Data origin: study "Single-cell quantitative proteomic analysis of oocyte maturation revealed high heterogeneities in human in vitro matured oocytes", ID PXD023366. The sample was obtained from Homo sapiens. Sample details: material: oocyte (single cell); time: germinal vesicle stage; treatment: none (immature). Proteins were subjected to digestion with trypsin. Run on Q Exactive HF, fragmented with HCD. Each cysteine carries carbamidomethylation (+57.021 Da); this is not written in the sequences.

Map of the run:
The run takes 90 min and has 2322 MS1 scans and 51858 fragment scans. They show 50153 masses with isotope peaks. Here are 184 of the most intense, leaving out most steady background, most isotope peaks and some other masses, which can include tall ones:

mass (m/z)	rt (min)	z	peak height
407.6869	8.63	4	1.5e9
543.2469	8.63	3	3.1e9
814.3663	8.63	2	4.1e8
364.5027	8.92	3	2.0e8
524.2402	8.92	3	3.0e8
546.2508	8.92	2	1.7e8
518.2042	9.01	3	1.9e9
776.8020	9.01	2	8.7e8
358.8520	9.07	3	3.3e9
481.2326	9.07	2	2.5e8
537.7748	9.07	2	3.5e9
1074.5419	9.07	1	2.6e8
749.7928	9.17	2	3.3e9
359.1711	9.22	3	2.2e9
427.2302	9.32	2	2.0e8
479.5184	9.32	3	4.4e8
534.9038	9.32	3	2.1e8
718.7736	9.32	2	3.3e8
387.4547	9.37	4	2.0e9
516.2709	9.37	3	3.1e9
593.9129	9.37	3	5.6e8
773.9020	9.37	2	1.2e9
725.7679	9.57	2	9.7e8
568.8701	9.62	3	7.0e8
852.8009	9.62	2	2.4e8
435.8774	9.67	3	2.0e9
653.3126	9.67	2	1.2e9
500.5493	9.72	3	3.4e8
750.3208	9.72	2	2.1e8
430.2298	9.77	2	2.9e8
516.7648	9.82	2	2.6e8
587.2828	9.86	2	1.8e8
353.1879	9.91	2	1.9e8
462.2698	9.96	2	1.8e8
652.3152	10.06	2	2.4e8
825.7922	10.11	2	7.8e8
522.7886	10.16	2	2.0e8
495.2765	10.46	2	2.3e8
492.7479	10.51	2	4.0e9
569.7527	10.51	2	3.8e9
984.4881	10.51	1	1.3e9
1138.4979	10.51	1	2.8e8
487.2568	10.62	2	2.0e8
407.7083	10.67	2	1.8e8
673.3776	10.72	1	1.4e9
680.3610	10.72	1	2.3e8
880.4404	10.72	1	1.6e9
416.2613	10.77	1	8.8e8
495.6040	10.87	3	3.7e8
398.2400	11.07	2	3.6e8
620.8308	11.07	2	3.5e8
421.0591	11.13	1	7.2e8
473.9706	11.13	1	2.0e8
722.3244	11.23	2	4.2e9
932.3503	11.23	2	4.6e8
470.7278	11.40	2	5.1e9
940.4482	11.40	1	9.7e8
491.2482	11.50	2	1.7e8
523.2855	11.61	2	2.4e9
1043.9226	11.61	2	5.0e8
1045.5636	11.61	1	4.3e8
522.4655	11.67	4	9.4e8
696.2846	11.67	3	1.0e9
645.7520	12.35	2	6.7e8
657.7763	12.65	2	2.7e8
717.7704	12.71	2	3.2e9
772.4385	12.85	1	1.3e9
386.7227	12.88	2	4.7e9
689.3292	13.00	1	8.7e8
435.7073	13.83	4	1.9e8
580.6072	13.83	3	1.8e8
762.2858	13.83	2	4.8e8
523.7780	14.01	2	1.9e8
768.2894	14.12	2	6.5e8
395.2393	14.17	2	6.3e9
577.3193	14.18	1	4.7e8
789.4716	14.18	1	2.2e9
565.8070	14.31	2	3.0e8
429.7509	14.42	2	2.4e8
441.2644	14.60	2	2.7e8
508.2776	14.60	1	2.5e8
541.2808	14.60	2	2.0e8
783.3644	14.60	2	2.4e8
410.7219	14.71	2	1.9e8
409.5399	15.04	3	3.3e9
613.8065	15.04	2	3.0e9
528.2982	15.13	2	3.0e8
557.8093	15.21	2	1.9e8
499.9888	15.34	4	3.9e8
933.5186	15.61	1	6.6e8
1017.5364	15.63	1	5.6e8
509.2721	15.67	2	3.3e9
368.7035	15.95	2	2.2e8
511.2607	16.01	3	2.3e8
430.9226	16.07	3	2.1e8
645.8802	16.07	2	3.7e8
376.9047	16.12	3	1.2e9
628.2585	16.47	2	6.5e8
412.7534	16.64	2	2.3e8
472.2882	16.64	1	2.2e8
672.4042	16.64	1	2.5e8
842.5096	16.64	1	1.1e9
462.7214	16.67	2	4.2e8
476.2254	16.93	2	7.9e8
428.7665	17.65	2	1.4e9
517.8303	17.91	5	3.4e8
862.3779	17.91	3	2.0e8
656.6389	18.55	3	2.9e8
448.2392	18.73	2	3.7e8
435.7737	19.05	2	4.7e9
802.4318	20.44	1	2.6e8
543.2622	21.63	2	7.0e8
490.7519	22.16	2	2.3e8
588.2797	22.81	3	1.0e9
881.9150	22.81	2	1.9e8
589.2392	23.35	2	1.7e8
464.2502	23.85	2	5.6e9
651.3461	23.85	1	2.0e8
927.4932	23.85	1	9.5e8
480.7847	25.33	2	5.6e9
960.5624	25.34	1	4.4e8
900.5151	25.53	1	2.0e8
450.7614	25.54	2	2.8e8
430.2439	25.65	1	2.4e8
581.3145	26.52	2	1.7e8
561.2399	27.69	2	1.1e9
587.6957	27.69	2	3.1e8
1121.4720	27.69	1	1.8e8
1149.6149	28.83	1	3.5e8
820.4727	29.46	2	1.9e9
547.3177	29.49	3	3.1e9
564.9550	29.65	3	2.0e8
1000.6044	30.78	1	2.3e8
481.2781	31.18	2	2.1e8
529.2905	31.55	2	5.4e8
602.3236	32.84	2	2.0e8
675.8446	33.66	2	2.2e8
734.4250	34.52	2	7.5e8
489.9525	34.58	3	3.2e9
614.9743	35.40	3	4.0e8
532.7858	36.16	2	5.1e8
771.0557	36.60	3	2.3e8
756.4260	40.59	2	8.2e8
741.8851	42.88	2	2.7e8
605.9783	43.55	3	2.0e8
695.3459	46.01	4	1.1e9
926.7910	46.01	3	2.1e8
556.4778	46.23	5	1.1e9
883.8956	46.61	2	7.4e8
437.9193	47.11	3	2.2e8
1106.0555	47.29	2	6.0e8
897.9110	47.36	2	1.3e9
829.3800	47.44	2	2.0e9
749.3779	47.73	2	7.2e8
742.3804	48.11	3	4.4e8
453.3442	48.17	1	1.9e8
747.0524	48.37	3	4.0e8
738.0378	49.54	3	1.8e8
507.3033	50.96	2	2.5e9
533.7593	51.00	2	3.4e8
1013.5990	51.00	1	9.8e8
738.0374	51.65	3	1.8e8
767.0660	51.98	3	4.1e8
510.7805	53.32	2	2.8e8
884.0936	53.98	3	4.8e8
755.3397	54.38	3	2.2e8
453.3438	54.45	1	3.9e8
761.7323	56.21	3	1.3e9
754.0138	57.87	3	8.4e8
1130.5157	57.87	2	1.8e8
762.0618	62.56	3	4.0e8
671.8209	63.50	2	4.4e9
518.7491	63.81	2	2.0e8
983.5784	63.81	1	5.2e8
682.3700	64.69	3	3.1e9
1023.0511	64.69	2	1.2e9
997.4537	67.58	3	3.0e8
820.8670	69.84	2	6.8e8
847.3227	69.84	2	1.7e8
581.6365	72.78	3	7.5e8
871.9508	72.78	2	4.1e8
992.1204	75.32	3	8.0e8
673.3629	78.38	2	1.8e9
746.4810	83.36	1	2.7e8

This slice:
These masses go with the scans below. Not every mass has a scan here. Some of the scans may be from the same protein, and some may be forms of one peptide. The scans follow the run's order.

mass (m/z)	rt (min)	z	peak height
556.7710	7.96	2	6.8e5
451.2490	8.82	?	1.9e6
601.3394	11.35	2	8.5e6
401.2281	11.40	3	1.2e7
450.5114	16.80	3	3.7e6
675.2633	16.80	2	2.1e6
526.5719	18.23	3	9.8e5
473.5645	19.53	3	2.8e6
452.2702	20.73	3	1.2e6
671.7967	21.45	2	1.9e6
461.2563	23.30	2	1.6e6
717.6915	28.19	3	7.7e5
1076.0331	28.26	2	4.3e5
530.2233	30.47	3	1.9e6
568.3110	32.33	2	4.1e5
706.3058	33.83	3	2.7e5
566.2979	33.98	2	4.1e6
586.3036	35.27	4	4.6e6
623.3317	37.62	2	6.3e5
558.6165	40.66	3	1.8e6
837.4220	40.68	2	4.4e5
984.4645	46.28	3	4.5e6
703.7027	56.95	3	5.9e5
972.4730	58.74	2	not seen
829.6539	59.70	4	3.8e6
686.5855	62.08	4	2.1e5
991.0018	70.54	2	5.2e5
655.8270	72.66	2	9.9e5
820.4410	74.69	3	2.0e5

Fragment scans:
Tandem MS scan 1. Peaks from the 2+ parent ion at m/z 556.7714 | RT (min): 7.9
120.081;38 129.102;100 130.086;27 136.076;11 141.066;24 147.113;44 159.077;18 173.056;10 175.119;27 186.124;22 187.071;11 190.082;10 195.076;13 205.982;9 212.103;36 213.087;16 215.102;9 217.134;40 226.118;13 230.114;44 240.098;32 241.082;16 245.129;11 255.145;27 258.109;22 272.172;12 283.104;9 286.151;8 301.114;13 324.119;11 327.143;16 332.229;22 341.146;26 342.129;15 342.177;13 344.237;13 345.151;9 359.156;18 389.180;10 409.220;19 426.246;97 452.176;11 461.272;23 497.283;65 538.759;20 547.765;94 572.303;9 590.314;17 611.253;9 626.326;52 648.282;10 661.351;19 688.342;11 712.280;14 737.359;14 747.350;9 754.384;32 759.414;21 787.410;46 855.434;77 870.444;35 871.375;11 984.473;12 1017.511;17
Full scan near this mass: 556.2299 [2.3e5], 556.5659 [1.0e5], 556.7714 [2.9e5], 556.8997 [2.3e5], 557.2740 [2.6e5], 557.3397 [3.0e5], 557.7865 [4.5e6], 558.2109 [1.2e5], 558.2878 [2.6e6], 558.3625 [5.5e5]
Ion assignments: y1 (175.12), y2 (272.17), y4 (426.25), y5 (497.28), y6 (626.33), y7 (754.38), y8 (855.43), y9 (984.47), b2 (258.11), b3 (359.16), y2-NH3 (255.15), y4-NH3 (409.22), y7-NH3 (737.36), b2-H2O (240.10), b2-NH3 (241.08), b3-H2O (341.15), b3-NH3 (342.13), a2 (230.11), precursor-H2O^2+ (547.77), int. APG (226.12)
Potential peptides:
- QETQEAPGPR: almost certain, 99%
Source protein: Cell growth regulator with EF hand domain protein 1 (CGREF1, Q99674)

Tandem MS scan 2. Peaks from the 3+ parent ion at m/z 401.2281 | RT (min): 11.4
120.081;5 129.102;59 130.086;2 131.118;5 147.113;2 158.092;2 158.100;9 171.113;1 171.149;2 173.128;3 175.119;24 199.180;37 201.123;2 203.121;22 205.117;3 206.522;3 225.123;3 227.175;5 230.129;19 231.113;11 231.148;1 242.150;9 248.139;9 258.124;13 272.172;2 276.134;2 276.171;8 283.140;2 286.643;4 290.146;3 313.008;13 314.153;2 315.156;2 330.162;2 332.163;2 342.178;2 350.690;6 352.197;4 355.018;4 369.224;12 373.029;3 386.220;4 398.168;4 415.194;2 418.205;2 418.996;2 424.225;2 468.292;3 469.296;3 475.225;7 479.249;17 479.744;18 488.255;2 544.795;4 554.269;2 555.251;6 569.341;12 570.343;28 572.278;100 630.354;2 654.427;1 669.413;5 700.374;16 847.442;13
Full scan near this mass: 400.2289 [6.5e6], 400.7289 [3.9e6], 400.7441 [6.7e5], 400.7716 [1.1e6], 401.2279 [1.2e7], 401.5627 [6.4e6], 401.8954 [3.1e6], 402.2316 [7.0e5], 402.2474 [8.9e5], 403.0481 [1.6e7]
Ion assignments: y1 (175.12), y2 (290.15), y3 (418.21), y4 (475.23), y5 (572.28), y5^2+ (286.64), y6 (700.37), y6^2+ (350.69), y7 (847.44), y7^2+ (424.23), y8^2+ (488.26), y9^2+ (544.80), b2 (227.18), y1-NH3 (158.09), y5-H2O (554.27), y5-NH3 (555.25), y6-NH3^2+ (342.18), y8-H2O^2+ (479.25), y8-NH3^2+ (479.74), a2 (199.18), int. IQ (242.15), int. QF-CO (248.14), int. QF (276.13), int. FK (276.17), int. PGQ (283.14), int. PGQD (398.17), immonium F (120.08)
Potential peptides:
- IIQFKPGQDR: almost certain, 99%
Source protein: Glucosamine-6-phosphate deaminase 2 (GNPDA2, Q8TDQ7)
Probably co-isolated: MVTVPPR (2+), giving y2 (272.17), b3 (332.16), y3 (369.22), y4 (468.29), y5 (569.34)

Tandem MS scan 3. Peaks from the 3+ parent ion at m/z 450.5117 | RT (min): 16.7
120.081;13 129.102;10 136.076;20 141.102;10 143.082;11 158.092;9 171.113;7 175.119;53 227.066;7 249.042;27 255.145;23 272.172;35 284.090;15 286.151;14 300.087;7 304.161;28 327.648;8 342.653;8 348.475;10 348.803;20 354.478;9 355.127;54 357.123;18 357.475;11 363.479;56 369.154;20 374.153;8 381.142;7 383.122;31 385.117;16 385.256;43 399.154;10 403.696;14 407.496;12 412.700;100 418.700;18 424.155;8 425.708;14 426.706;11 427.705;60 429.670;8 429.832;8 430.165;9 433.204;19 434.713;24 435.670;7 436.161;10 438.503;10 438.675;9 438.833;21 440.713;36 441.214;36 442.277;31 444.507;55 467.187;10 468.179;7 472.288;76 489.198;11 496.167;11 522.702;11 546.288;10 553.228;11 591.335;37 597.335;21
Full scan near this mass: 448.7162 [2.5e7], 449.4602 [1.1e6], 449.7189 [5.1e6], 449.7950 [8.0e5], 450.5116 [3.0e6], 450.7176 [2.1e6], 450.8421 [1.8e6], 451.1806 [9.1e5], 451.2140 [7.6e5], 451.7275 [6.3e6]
Ion assignments: y1 (175.12), y2 (304.16), y3 (433.20), y4 (546.29), y6^2+ (438.68), y7^2+ (489.20), y8^2+ (553.23), y8^3+ (369.15), y9^3+ (407.50), y1-NH3 (158.09), y2-H2O (286.15), y6-H2O^2+ (429.67), y6-NH3^2+ (430.17), b2-H2O (227.07), b3-H2O (355.13), precursor-H2O^3+ (444.51), immonium Y (136.08)
Potential peptides:
- EDQTEYLEER with a calcium ion in place of two protons (+37.947 Da) (unlocalised): highly likely, 90%
Source protein: Heat shock protein HSP 90-alpha (HSP90AA1, P07900) (or a close relative)

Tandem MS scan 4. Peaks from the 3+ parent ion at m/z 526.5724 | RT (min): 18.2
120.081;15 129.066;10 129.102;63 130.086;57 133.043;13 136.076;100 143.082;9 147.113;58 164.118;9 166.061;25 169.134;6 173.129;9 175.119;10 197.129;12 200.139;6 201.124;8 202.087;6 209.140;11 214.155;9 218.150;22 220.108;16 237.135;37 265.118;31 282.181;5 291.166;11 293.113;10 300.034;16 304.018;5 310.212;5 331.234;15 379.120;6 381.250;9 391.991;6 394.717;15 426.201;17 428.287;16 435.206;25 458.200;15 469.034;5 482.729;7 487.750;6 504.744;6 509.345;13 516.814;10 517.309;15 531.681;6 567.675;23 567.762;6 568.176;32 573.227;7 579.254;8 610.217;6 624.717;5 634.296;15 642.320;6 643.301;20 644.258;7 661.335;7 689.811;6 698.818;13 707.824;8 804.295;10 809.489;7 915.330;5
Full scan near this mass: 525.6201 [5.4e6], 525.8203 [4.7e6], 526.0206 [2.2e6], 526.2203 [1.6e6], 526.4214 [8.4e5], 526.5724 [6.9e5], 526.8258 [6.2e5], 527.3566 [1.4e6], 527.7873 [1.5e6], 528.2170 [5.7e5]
Ion assignments: y1 (147.11), y3 (291.17), y12^2+ (643.30), y13^2+ (707.82), b2 (293.11), y1-H2O (129.10), y1-NH3 (130.09), y12-H2O^2+ (634.30), y13-H2O^2+ (698.82), a2 (265.12), immonium Y (136.08)
Potential peptides:
- YESLTDPSKLDSGK and a calcium ion in place of two protons (+37.947 Da), position not fixed by the fragments: less likely, 30%
Source protein: Heat shock protein HSP 90-alpha (HSP90AA1, P07900) (or a close relative), if the peptide is right

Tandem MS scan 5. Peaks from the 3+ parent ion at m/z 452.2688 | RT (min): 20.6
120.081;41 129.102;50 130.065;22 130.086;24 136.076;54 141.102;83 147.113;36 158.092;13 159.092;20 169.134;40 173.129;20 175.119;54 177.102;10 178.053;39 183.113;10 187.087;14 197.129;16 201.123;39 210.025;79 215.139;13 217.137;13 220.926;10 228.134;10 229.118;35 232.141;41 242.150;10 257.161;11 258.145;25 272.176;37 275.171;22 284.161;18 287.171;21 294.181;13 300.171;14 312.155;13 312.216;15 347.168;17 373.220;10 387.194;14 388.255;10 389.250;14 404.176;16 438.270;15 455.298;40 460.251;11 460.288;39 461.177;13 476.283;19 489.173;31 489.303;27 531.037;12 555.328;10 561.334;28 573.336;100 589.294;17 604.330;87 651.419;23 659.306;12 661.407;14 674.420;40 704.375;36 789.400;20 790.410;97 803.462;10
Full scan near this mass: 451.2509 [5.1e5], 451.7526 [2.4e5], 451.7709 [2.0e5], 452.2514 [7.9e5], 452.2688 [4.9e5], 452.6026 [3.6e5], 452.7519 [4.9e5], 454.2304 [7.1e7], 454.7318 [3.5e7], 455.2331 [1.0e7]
Ion assignments: y1 (175.12), y4 (476.28), y5 (573.34), y5^2+ (287.17), y6 (704.38), b4 (455.30), b6 (651.42), y1-NH3 (158.09), y5-H2O (555.33), b4-NH3 (438.27)
Potential peptides:
- KVVQPVMPTSLR: highly likely, 90%
Source protein: Disks large-associated protein 5 (DLGAP5, Q15398)
Probably co-isolated: IWDTLQK (2+), giving y1 (147.11), y2 (275.17), b2 (300.17), y3 (388.26), y4 (489.30), y5 (604.33), y6 (790.41)

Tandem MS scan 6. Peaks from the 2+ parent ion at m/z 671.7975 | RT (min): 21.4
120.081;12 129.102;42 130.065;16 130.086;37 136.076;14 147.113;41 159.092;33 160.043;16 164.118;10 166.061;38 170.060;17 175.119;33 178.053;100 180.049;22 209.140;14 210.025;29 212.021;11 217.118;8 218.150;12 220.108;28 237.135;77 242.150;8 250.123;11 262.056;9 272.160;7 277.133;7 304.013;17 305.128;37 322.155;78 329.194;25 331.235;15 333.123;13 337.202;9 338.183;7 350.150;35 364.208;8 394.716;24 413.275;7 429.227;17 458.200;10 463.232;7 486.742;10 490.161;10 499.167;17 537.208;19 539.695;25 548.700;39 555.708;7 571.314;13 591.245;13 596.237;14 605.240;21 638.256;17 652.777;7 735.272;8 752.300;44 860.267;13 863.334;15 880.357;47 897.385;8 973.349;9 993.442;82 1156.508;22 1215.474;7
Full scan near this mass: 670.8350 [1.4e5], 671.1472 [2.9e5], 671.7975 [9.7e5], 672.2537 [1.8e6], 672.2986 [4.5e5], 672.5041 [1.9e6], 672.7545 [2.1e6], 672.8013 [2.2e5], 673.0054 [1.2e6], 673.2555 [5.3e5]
Ion assignments: y1 (175.12), y4 (537.21), y5 (638.26), y6 (752.30), y7 (880.36), y8 (993.44), y9 (1156.51), b2 (350.15), b3 (463.23), y6-NH3 (735.27), y7-NH3 (863.33), a2 (322.16), immonium Y (136.08), immonium W (159.09)
Potential peptides:
- WYLQNTSCDR: almost certain, 99%
Source protein: Poly(A)-specific ribonuclease PNLDC1 (PNLDC1, Q8NA58)

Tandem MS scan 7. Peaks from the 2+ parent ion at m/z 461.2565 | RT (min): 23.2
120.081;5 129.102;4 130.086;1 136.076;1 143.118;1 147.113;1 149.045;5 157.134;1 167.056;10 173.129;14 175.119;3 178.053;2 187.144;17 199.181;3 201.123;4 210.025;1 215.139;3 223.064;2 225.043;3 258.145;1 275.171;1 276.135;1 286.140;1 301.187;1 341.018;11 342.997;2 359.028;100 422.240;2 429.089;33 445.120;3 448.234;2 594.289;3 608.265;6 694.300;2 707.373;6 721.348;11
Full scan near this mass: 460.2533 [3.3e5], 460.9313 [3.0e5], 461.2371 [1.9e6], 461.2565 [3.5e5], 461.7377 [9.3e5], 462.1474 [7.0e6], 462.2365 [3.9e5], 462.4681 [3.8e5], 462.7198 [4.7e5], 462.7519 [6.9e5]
Ion assignments: y1 (147.11), y2 (275.17), y3 (422.24), y5 (594.29), y6 (707.37), b2 (215.14), y1-H2O (129.10), y1-NH3 (130.09), y2-NH3 (258.15), a2 (187.14), immonium F (120.08)
Potential peptides:
- TIIGDFQK: highly likely, 90%
Source protein: Synapse-associated protein 1 (SYAP1, Q96A49)

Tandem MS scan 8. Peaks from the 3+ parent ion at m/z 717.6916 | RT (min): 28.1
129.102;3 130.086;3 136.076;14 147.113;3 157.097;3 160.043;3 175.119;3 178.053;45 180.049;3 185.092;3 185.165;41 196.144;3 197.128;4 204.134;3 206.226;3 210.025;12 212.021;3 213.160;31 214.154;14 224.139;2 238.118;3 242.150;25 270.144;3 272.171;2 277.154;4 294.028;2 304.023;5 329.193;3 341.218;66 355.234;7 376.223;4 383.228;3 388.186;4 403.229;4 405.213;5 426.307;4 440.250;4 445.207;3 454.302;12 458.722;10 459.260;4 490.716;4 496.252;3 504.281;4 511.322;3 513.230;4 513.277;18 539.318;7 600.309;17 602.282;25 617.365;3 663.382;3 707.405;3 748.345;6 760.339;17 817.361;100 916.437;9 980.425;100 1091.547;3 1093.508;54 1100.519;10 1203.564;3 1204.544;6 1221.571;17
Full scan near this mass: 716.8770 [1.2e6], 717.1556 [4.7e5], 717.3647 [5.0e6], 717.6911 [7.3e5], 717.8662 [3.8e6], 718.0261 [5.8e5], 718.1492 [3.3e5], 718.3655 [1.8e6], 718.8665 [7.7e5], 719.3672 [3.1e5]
Ion assignments: y1 (147.11), y2 (204.13), y8 (748.35), y10 (916.44), y10^2+ (458.72), y12 (1100.52), b2 (197.13), b6 (539.32), b8 (707.41), y1-H2O (129.10), y1-NH3 (130.09), a6 (511.32)
Potential peptides:
- VPSALAPASQEPSPAASAEADGK: highly likely, 90%
Source protein: Dynamin-1-like protein (DNM1L, O00429)

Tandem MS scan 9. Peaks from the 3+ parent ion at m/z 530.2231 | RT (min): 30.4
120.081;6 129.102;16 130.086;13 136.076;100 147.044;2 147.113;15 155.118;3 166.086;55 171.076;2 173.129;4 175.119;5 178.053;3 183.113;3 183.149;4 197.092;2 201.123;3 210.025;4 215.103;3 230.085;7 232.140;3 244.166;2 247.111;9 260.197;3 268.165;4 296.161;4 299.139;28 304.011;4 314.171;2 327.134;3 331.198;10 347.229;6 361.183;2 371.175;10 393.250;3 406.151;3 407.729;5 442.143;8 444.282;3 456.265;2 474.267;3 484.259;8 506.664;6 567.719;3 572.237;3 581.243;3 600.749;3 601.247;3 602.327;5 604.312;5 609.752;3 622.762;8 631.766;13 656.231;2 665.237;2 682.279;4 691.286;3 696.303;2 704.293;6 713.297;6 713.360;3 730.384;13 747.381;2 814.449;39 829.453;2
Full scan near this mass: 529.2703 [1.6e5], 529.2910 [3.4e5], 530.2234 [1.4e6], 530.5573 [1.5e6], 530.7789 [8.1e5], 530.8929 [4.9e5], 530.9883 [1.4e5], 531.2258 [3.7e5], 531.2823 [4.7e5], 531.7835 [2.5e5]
Ion assignments: y1 (147.11), y2 (260.20), y3 (347.23), y11^2+ (581.24), y12^2+ (631.77), y13^2+ (713.30), b2 (327.13), y1-H2O (129.10), y1-NH3 (130.09), y11-H2O^2+ (572.24), y12-H2O^2+ (622.76), y13-H2O^2+ (704.29), a2 (299.14), immonium Y (136.08)
Potential peptides:
- YYTSASGDEMVSLK, carrying a calcium ion in place of two protons (+37.947 Da) at an undetermined site: about even, 40%
Source protein: Heat shock protein HSP 90-alpha (HSP90AA1, P07900), if the peptide is right

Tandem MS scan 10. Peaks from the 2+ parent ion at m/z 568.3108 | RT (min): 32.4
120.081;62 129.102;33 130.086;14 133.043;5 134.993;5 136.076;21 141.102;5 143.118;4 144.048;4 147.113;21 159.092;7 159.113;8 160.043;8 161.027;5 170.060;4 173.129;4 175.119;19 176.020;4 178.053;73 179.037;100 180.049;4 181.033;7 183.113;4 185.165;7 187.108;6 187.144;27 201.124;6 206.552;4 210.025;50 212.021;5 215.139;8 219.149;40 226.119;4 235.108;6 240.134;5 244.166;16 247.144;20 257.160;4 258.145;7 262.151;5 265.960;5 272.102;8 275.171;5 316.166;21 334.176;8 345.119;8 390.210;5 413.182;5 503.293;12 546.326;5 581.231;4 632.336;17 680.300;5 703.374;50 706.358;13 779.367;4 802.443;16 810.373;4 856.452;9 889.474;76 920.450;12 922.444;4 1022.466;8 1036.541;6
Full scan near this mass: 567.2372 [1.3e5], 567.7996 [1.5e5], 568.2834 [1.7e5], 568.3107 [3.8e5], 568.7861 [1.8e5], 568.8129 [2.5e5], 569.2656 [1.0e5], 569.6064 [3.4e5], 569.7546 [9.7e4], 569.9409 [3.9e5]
Ion assignments: y1 (175.12), y2 (262.15), y3 (390.21), y4 (503.29), y5 (632.34), y6 (703.37), y7 (802.44), y8 (889.47), y9 (1036.54), b2 (247.14), b3 (334.18), b3-H2O (316.17), b8-H2O (856.45), a2 (219.15), int. SVA-H2O (240.13), int. SVA (258.15), immonium F (120.08)
Potential peptides:
- VFSVAELQSR: almost certain, 99%
Source protein: Trafficking protein particle complex subunit 5 (TRAPPC5, Q8IUR0)

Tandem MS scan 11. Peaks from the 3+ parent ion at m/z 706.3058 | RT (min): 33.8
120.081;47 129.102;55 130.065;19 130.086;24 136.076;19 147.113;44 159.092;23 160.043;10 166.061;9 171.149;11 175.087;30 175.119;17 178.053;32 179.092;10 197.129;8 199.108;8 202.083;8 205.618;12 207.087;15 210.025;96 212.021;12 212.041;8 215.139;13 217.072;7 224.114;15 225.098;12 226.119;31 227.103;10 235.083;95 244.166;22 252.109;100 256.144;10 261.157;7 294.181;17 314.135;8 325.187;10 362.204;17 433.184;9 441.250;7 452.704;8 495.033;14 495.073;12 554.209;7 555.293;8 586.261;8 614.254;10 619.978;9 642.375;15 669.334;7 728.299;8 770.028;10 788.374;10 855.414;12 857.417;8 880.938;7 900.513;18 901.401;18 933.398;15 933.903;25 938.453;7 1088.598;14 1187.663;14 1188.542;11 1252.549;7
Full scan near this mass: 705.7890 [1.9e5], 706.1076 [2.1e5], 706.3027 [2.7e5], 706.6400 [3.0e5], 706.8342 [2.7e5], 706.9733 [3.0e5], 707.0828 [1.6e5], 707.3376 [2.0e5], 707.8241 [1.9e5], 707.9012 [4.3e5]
Ion assignments: y1 (147.11), y2 (294.18), y3 (441.25), y4 (555.29), y5 (669.33), y6 (855.41), y9 (1252.55), y14^2+ (933.40), b2 (252.11), b3^2+ (175.09), b6 (728.30), b7^2+ (433.18), y1-H2O (129.10), y1-NH3 (130.09), y7-CH4SO (938.45), y9-CH4SO (1188.54), y14-CH4SO^2+ (901.40), b2-NH3 (235.08), a2 (224.11), int. PE-CO (199.11), int. HS-H2O (207.09), int. HS (225.10), int. PE (227.10), int. PES (314.14), int. PESYH (614.25), immonium F (120.08), immonium Y (136.08), immonium W (159.09), y14^2+ 13C (933.90)
Potential peptides:
- NHPESYHSYM[Oxidation]WNNFFK: almost certain, 99%
Source protein: Glucosamine-6-phosphate deaminase 2 (GNPDA2, Q8TDQ7)

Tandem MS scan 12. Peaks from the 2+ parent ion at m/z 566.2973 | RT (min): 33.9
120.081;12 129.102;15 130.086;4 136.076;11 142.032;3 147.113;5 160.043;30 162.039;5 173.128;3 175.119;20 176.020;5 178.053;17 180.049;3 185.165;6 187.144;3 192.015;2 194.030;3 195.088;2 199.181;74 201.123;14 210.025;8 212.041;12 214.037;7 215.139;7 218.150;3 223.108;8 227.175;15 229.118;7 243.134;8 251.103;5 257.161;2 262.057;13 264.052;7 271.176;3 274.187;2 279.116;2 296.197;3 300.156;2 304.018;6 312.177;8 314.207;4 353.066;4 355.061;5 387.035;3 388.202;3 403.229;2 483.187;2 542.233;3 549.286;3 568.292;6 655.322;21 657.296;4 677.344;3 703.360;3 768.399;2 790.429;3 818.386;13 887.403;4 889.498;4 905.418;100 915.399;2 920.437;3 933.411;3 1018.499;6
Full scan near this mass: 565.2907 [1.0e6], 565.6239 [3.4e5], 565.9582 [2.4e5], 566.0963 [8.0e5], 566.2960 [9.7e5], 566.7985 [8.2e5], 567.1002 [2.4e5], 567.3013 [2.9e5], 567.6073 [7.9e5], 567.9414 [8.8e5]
Ion assignments: y1 (175.12), y2 (274.19), y4 (568.29), y5 (655.32), y6 (818.39), y7 (905.42), y8 (1018.50), b2 (227.18), b3 (314.21), y2-NH3 (257.16), y3-NH3 (388.20), y7-H2O (887.40), b3-H2O (296.20), a2 (199.18), int. IS-CO (173.13), int. IS (201.12), int. SY-CO (223.11), int. SY (251.10), immonium Y (136.08)
Potential peptides:
- LISYSYMVR: almost certain, 99%
Source protein: Epoxide hydrolase 1 (EPHX1, P07099)

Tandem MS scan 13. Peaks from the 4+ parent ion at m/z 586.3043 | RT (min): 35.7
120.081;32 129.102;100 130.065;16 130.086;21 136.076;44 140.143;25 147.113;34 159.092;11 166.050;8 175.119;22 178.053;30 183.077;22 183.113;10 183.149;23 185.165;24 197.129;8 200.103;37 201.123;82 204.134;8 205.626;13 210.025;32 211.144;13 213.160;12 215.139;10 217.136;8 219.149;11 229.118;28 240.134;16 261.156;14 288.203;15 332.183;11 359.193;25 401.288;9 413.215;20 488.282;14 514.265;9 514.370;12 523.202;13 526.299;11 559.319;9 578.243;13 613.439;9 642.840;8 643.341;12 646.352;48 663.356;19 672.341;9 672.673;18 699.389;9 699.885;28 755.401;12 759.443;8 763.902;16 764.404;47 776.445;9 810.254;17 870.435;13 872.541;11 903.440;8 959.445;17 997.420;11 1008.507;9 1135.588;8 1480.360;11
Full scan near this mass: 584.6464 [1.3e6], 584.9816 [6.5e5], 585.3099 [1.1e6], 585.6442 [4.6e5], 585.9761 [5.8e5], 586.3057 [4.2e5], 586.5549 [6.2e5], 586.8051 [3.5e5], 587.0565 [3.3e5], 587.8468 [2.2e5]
Ion assignments: y1 (147.11), y3 (413.22), y4 (526.30), y5 (663.36), y5^2+ (332.18), y6 (776.45), y9 (1135.59), y17^3+ (672.34), b2 (200.10), y1-H2O (129.10), y1-NH3 (130.09), b2-NH3 (183.08), b5-NH3^2+ (261.16), y17^3+ 13C (672.67)
Potential peptides:
- AQKPLVGHNMMMDLLHLHEK: highly likely, 90%
Source protein: Poly(A)-specific ribonuclease PNLDC1 (PNLDC1, Q8NA58)

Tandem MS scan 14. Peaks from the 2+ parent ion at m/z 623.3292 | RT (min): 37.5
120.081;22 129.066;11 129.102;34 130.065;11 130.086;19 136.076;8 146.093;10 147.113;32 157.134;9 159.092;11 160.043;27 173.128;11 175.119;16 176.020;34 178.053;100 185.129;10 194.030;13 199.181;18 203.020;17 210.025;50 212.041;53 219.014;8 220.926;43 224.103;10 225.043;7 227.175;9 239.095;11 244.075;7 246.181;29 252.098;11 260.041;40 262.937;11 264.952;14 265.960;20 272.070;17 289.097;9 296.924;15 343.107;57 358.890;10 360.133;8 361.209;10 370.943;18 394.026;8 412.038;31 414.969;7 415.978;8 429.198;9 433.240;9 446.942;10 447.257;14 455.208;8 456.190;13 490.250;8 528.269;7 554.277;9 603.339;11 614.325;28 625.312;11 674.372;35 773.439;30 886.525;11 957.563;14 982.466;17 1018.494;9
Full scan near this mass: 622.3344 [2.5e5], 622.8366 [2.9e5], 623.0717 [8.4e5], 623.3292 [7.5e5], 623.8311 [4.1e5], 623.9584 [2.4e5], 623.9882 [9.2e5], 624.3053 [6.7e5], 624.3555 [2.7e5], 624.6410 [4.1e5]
Ion assignments: y1 (147.11), y2 (246.18), y3 (361.21), y4 (490.25), y5 (603.34), y6 (674.37), y7 (773.44), y8 (886.53), y9 (957.56), b2 (289.10), b3 (360.13), y1-H2O (129.10), y1-NH3 (130.09), b2-NH3 (272.07), b3-NH3 (343.11), b4-H2O (455.21), b4-NH3 (456.19), b5-H2O (554.28), b6-H2O (625.31), b9-H2O (982.47), precursor-H2O^2+ (614.33), int. ALED (429.20)
Potential peptides:
- QCALVALEDVK: almost certain, 99%
Source protein: 6-phosphofructo-2-kinase/fructose-2,6-bisphosphatase 2 (PFKFB2, O60825)

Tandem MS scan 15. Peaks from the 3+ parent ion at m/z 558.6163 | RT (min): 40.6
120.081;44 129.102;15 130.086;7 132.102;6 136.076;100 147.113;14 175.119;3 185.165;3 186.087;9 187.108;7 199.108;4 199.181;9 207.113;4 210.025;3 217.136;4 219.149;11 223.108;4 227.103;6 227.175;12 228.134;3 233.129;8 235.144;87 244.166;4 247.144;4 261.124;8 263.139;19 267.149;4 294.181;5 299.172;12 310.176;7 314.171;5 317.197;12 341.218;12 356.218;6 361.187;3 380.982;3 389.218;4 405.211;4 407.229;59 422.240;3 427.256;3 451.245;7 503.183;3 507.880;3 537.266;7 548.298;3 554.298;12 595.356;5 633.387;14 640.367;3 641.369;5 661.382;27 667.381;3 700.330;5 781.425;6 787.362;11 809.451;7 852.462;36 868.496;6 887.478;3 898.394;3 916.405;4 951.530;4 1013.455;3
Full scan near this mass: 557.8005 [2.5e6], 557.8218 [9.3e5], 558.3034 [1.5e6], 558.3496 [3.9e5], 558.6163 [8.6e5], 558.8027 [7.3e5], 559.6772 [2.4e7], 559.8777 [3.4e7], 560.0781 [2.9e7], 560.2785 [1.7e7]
Ion assignments: y1 (147.11), y2 (294.18), y3 (422.24), y4 (537.27), y5 (700.33), y6 (787.36), y7 (916.41), y8 (1013.46), b3 (451.25), b4 (548.30), b5 (661.38), b7 (887.48), y1-H2O (129.10), y1-NH3 (130.09), y3-NH3 (405.21), y7-H2O (898.39), a2 (267.15), a5 (633.39), immonium F (120.08), immonium Y (136.08)
Potential peptides:
- FFRPLPESYDQFK: almost certain, 99%
Source protein: Poly(A)-specific ribonuclease PNLDC1 (PNLDC1, Q8NA58)
Probably co-isolated: YVANLFPYK (2+), giving b2 (263.14), y2 (310.18), y3 (407.23), y4 (554.30), y5 (667.38), y6 (781.43), y7 (852.46), y8 (951.53)

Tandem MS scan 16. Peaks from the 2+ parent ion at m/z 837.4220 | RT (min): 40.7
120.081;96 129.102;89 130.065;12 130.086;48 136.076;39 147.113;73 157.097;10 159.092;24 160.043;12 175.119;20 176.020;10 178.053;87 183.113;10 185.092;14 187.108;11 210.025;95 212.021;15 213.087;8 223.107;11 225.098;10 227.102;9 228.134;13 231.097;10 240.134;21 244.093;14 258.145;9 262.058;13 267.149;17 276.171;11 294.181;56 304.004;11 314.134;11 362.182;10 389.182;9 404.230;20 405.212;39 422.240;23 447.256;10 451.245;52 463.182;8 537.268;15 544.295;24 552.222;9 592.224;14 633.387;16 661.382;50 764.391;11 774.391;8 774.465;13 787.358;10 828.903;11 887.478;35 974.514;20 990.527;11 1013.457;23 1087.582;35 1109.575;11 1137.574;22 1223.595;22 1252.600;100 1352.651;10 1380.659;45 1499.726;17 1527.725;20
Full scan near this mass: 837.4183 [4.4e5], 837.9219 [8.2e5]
Same neutral mass as scan 15, in a different charge state and at about the same time. The peaks in common include scan 15's b5, b7, y1, y2, y3, y4, y6 and y8.
Ion assignments: y1 (147.11), y2 (294.18), y3 (422.24), y4 (537.27), y6 (787.36), y8 (1013.46), y10 (1223.60), b3 (451.25), b5 (661.38), b7 (887.48), b8 (974.51), b9 (1137.57), b10 (1252.60), b11 (1380.66), b12 (1527.73), y1-H2O (129.10), y1-NH3 (130.09), y2-H2O (276.17), y3-H2O (404.23), y3-NH3 (405.21), a2 (267.15), a5 (633.39), a9 (1109.58), a12 (1499.73), precursor-NH3^2+ (828.90), int. PE (227.10), int. DQ (244.09), int. PES (314.13), int. PESYD (592.22), immonium F (120.08), immonium Y (136.08)
Potential peptides:
- FFRPLPESYDQFK: almost certain, 99%
Source protein: Poly(A)-specific ribonuclease PNLDC1 (PNLDC1, Q8NA58)

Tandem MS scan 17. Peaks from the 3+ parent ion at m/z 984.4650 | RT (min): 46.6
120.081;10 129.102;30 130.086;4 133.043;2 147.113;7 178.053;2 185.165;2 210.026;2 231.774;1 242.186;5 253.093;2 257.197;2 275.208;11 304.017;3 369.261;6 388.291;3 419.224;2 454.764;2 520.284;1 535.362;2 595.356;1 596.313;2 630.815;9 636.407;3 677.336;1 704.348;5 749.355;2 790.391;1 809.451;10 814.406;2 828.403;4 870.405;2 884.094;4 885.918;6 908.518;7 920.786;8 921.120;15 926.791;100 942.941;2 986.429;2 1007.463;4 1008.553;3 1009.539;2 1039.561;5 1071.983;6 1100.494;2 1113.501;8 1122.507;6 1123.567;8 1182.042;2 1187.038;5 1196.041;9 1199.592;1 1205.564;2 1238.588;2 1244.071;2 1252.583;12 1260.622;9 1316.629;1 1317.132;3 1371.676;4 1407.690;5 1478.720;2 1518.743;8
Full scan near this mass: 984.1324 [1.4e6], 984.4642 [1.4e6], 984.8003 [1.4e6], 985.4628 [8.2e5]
Ion assignments: nothing assigned
Potential peptides: no peptide assigned

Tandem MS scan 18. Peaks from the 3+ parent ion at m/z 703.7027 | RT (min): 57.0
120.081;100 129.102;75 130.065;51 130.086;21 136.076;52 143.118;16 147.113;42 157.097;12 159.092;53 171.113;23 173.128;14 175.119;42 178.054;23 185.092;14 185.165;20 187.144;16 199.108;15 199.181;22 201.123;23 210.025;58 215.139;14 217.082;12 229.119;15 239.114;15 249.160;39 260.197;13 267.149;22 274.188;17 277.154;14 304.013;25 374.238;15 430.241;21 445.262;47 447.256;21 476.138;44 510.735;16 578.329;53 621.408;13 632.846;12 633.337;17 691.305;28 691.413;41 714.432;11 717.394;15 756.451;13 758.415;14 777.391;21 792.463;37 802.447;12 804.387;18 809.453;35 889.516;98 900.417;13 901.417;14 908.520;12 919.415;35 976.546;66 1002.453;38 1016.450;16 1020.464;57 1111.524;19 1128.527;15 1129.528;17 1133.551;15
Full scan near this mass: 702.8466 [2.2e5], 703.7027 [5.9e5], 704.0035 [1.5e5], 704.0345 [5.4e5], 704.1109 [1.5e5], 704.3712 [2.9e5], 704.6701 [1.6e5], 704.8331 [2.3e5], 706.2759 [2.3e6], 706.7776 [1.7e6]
Ion assignments: y1 (147.11), y2 (260.20), y3 (374.24), y5 (578.33), y6 (691.41), y7 (792.46), y8 (889.52), y8^2+ (445.26), y9 (976.55), b6 (691.31), b7 (804.39), b8 (919.42), b9 (1020.46), b9^2+ (510.74), b10 (1133.55), y1-H2O (129.10), y1-NH3 (130.09), b9-H2O (1002.45), int. LG-CO (143.12), int. SP-CO (157.10), int. LG (171.11), int. IS-CO (173.13), int. SP (185.09), int. TI-CO (187.14), int. PT (199.11), int. IS (201.12), int. TI (215.14), int. DT (217.08), int. DI (229.12), immonium F (120.08)
Potential peptides:
- KFNGEDIDTISPTLGFNIK: almost certain, 99%
Source protein: ADP-ribosylation factor-like protein 2 (ARL2, P36404)

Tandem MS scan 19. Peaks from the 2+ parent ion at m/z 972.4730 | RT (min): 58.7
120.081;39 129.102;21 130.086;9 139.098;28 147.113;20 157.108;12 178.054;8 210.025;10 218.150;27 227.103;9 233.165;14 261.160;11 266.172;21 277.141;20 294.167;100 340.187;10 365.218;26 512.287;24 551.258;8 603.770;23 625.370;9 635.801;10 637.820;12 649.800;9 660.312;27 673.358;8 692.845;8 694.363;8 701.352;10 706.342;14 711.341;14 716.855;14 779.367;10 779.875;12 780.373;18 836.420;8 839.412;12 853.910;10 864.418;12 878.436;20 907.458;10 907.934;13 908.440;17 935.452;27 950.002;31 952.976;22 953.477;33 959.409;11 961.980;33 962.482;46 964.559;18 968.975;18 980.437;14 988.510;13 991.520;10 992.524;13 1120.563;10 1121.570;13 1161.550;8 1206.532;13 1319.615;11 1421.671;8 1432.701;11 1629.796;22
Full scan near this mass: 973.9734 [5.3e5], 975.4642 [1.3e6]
Ion assignments: y1 (147.11), y2 (218.15), y7 (673.36), y13 (1319.62), y13^2+ (660.31), y14 (1432.70), y14^2+ (716.86), y18^2+ (907.46), y1-H2O (129.10), y1-NH3 (130.09)
Potential peptides:
- EAGRPLEMAVSEPEASAAK at M+1: more likely than not, 65%
Source protein: Isoform 3 of Zinc finger protein 37 homolog (ZFP37, Q9Y6Q3-3), if the peptide is right

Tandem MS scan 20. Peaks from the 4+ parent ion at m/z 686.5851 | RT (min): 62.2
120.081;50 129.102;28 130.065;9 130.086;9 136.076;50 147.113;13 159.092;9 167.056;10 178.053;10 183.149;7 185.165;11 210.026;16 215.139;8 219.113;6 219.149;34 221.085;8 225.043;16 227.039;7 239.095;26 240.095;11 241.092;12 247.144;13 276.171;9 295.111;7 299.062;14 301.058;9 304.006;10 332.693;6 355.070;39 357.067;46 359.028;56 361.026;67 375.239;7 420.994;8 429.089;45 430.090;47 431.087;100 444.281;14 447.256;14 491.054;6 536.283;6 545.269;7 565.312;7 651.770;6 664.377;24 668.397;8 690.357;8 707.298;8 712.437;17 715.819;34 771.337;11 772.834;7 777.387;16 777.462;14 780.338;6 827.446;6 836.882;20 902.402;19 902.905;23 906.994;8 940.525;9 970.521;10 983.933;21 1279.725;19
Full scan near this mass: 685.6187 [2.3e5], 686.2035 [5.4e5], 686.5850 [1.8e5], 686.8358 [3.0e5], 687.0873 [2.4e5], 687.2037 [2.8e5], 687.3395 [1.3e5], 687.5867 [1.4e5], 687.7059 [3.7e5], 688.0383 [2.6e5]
Ion assignments: y1 (147.11), y11^2+ (715.82), y12^2+ (780.34), y13^2+ (836.88), y14^2+ (902.40), y15^2+ (983.93), b5 (565.31), b6 (664.38), b6^2+ (332.69), b7 (777.46), b8 (940.53), b9^2+ (536.28), y1-H2O (129.10), y1-NH3 (130.09), y12-H2O^2+ (771.34), immonium Y (136.08), y14^2+ 13C (902.91)
Potential peptides:
- KHGLEVIYMIEPIDEYCVQQLK, carrying a calcium ion in place of two protons (+37.947 Da) at an undetermined site: about even, 40%
Source protein: Heat shock protein HSP 90-alpha (HSP90AA1, P07900), if the peptide is right

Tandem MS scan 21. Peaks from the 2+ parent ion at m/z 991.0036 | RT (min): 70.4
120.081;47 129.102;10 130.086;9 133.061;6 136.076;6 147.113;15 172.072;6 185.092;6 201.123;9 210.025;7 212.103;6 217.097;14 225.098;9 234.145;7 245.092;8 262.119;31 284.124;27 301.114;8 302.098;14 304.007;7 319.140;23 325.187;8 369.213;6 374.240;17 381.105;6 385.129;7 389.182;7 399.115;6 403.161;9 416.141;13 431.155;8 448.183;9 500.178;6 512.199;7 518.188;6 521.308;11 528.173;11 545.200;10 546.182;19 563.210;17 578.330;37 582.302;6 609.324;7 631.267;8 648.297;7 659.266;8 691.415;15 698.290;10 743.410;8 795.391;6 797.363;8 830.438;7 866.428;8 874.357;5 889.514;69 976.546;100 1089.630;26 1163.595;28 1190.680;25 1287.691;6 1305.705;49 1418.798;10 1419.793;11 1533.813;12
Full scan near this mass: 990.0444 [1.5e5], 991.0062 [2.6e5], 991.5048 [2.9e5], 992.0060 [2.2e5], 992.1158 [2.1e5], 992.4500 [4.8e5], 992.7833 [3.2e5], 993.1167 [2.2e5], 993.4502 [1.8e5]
Against scan 18, this peptide measures about 128.09 Da lighter. Shared peaks include scan 18's y1, y3, y5, y6, y8 and y9. Moved by the same mass: that scan's b6 to 563.21 (b5 here).
Ion assignments: y1 (147.11), y3 (374.24), y4 (521.31), y5 (578.33), y6 (691.42), y8 (889.51), y9 (976.55), y10 (1089.63), y11 (1190.68), y12 (1305.71), y13 (1418.80), y14 (1533.81), b2 (262.12), b3 (319.14), b4 (448.18), b5 (563.21), y1-H2O (129.10), y1-NH3 (130.09), y12-H2O (1287.69), b2-NH3 (245.09), b4-NH3 (431.16), b5-H2O (545.20), b5-NH3 (546.18), b6-NH3 (659.27), b8-H2O (874.36), int. NG (172.07), int. SP (185.09), int. IS (201.12), int. NGE (301.11), int. GED (302.10), int. PTLG (369.21), int. NGED (416.14), immonium F (120.08), y13 13C (1419.79)
Potential peptides:
- FNGEDIDTISPTLGFNIK: almost certain, 99%
Source protein: ADP-ribosylation factor-like protein 2 (ARL2, P36404)

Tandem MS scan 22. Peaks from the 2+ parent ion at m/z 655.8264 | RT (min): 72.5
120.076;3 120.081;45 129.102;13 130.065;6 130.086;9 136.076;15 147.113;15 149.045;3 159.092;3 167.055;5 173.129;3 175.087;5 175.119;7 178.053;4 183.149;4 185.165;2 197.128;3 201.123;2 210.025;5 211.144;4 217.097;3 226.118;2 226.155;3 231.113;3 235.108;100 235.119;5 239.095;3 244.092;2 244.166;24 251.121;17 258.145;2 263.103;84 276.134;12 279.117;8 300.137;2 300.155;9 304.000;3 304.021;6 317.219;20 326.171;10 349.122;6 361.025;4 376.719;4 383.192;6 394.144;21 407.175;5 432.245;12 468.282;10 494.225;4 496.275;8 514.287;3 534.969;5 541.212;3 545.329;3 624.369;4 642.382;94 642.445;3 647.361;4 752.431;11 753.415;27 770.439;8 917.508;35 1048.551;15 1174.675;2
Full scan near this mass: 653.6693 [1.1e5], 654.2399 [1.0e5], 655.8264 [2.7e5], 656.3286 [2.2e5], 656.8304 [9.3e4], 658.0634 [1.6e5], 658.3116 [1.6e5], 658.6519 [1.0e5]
Ion assignments: y1 (147.11), y3 (317.22), y4 (432.25), y5 (545.33), y6 (642.38), y7 (770.44), y8 (917.51), y9 (1048.55), b2 (263.10), b3 (394.14), b4 (541.21), y1-H2O (129.10), y1-NH3 (130.09), y6-H2O (624.37), y7-H2O (752.43), y7-NH3 (753.42), y7-H2O^2+ (376.72), a2 (235.11), int. PL-CO (183.15), int. PL (211.14), int. QP (226.12), int. FM-CO (251.12), int. FQ (276.13), int. FM (279.12), int. PLD (326.17), int. PLDG (383.19), int. MFQ (407.18), int. PLDGL (496.28), immonium F (120.08)
Potential peptides:
- DFMFQPLDGLK: almost certain, 99%
Source protein: Disks large-associated protein 5 (DLGAP5, Q15398)

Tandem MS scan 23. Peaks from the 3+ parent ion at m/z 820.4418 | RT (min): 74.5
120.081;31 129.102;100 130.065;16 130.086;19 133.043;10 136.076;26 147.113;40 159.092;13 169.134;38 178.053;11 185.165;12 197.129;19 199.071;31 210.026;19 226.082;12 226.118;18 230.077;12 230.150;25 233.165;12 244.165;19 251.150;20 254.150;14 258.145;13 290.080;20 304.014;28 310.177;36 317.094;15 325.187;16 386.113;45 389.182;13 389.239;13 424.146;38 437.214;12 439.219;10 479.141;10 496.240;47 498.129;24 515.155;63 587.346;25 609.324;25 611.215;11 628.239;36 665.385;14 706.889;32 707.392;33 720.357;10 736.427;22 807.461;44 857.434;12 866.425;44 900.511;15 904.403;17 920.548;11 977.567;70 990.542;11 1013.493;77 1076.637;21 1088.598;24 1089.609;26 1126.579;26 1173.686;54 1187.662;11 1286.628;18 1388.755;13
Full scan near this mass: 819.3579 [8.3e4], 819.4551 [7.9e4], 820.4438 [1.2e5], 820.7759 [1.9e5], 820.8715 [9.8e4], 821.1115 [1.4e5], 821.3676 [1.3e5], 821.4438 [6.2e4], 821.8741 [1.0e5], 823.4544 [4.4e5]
Ion assignments: y1 (147.11), y3 (389.24), y5 (665.39), y6 (736.43), y7 (807.46), y8 (920.55), y9 (977.57), y10 (1076.64), y11 (1173.69), y11^2+ (587.35), b2 (230.15), b9 (857.43), b13 (1286.63), y1-H2O (129.10), y1-NH3 (130.09), y2-H2O (258.15), b3-NH3 (310.18), int. PVG (254.15), immonium Y (136.08)
Potential peptides:
- TKPDTVGSALNDSPVGLAAYILEK: highly likely, 90%
Source protein: Epoxide hydrolase 1 (EPHX1, P07099)

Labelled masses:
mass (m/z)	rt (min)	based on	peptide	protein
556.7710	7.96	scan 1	QETQEAPGPR	CGREF1
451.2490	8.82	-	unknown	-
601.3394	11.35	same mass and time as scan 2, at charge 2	IIQFKPGQDR	GNPDA2
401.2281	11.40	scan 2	IIQFKPGQDR	GNPDA2
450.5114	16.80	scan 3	EDQTEYLEER and a calcium ion in place of two protons (+37.947 Da), position not fixed by the fragments	HSP90AA1 (or a close relative)
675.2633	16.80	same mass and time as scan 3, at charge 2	EDQTEYLEER with a calcium ion in place of two protons (+37.947 Da); the site is not settled	HSP90AA1 (or a close relative)
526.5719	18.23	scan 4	YESLTDPSKLDSGK with a calcium ion in place of two protons (+37.947 Da); the site is not settled (only a guess)	HSP90AA1 (or a close relative), if the peptide is right
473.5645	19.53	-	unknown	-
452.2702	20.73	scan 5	KVVQPVMPTSLR	DLGAP5
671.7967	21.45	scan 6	WYLQNTSCDR	PNLDC1
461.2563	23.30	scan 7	TIIGDFQK	SYAP1
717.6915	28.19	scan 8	VPSALAPASQEPSPAASAEADGK	DNM1L
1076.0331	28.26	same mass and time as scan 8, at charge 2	VPSALAPASQEPSPAASAEADGK	DNM1L
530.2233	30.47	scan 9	YYTSASGDEMVSLK with a calcium ion in place of two protons (+37.947 Da); the site is not settled (only a guess)	HSP90AA1, if the peptide is right
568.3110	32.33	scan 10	VFSVAELQSR	TRAPPC5
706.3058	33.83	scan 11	NHPESYHSYM[Oxidation]WNNFFK	GNPDA2
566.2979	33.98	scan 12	LISYSYMVR	EPHX1
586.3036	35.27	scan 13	AQKPLVGHNMMMDLLHLHEK	PNLDC1
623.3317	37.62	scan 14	QCALVALEDVK	PFKFB2
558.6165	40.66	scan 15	FFRPLPESYDQFK	PNLDC1
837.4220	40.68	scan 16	FFRPLPESYDQFK	PNLDC1
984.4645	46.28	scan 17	unknown	-
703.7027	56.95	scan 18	KFNGEDIDTISPTLGFNIK	ARL2
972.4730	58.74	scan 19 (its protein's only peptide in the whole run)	EAGRPLEMAVSEPEASAAK at M+1 (uncertain)	ZFP37, if the peptide is right (rests on one peptide)
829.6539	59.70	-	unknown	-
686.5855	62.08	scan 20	KHGLEVIYMIEPIDEYCVQQLK and a calcium ion in place of two protons (+37.947 Da), position not fixed by the fragments (only a guess)	HSP90AA1, if the peptide is right
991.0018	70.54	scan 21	FNGEDIDTISPTLGFNIK	ARL2
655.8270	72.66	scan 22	DFMFQPLDGLK	DLGAP5
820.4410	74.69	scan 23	TKPDTVGSALNDSPVGLAAYILEK	EPHX1

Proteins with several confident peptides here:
- Scans 2 and 11: 2 peptides of Glucosamine-6-phosphate deaminase 2 (GNPDA2, Q8TDQ7). These scans cover residues 24-33 and 80-95 of its 276 residues.
- Scans 5 and 22: 2 peptides of Disks large-associated protein 5 (DLGAP5, Q15398). These scans cover residues 193-204 and 311-321 of its 846 residues.
- Scans 6, 13, 15 and 16: 3 peptides of Poly(A)-specific ribonuclease PNLDC1 (PNLDC1, Q8NA58). These scans cover residues 214-223 and 248-280 of its 520 residues.
- Scans 12 and 23: 2 peptides of Epoxide hydrolase 1 (EPHX1, P07099). These scans cover residues 305-328 and 420-428 of its 455 residues.
- Scans 18 and 21: 2 peptides of ADP-ribosylation factor-like protein 2 (ARL2, P36404). These scans cover residues 35-53 of its 184 residues.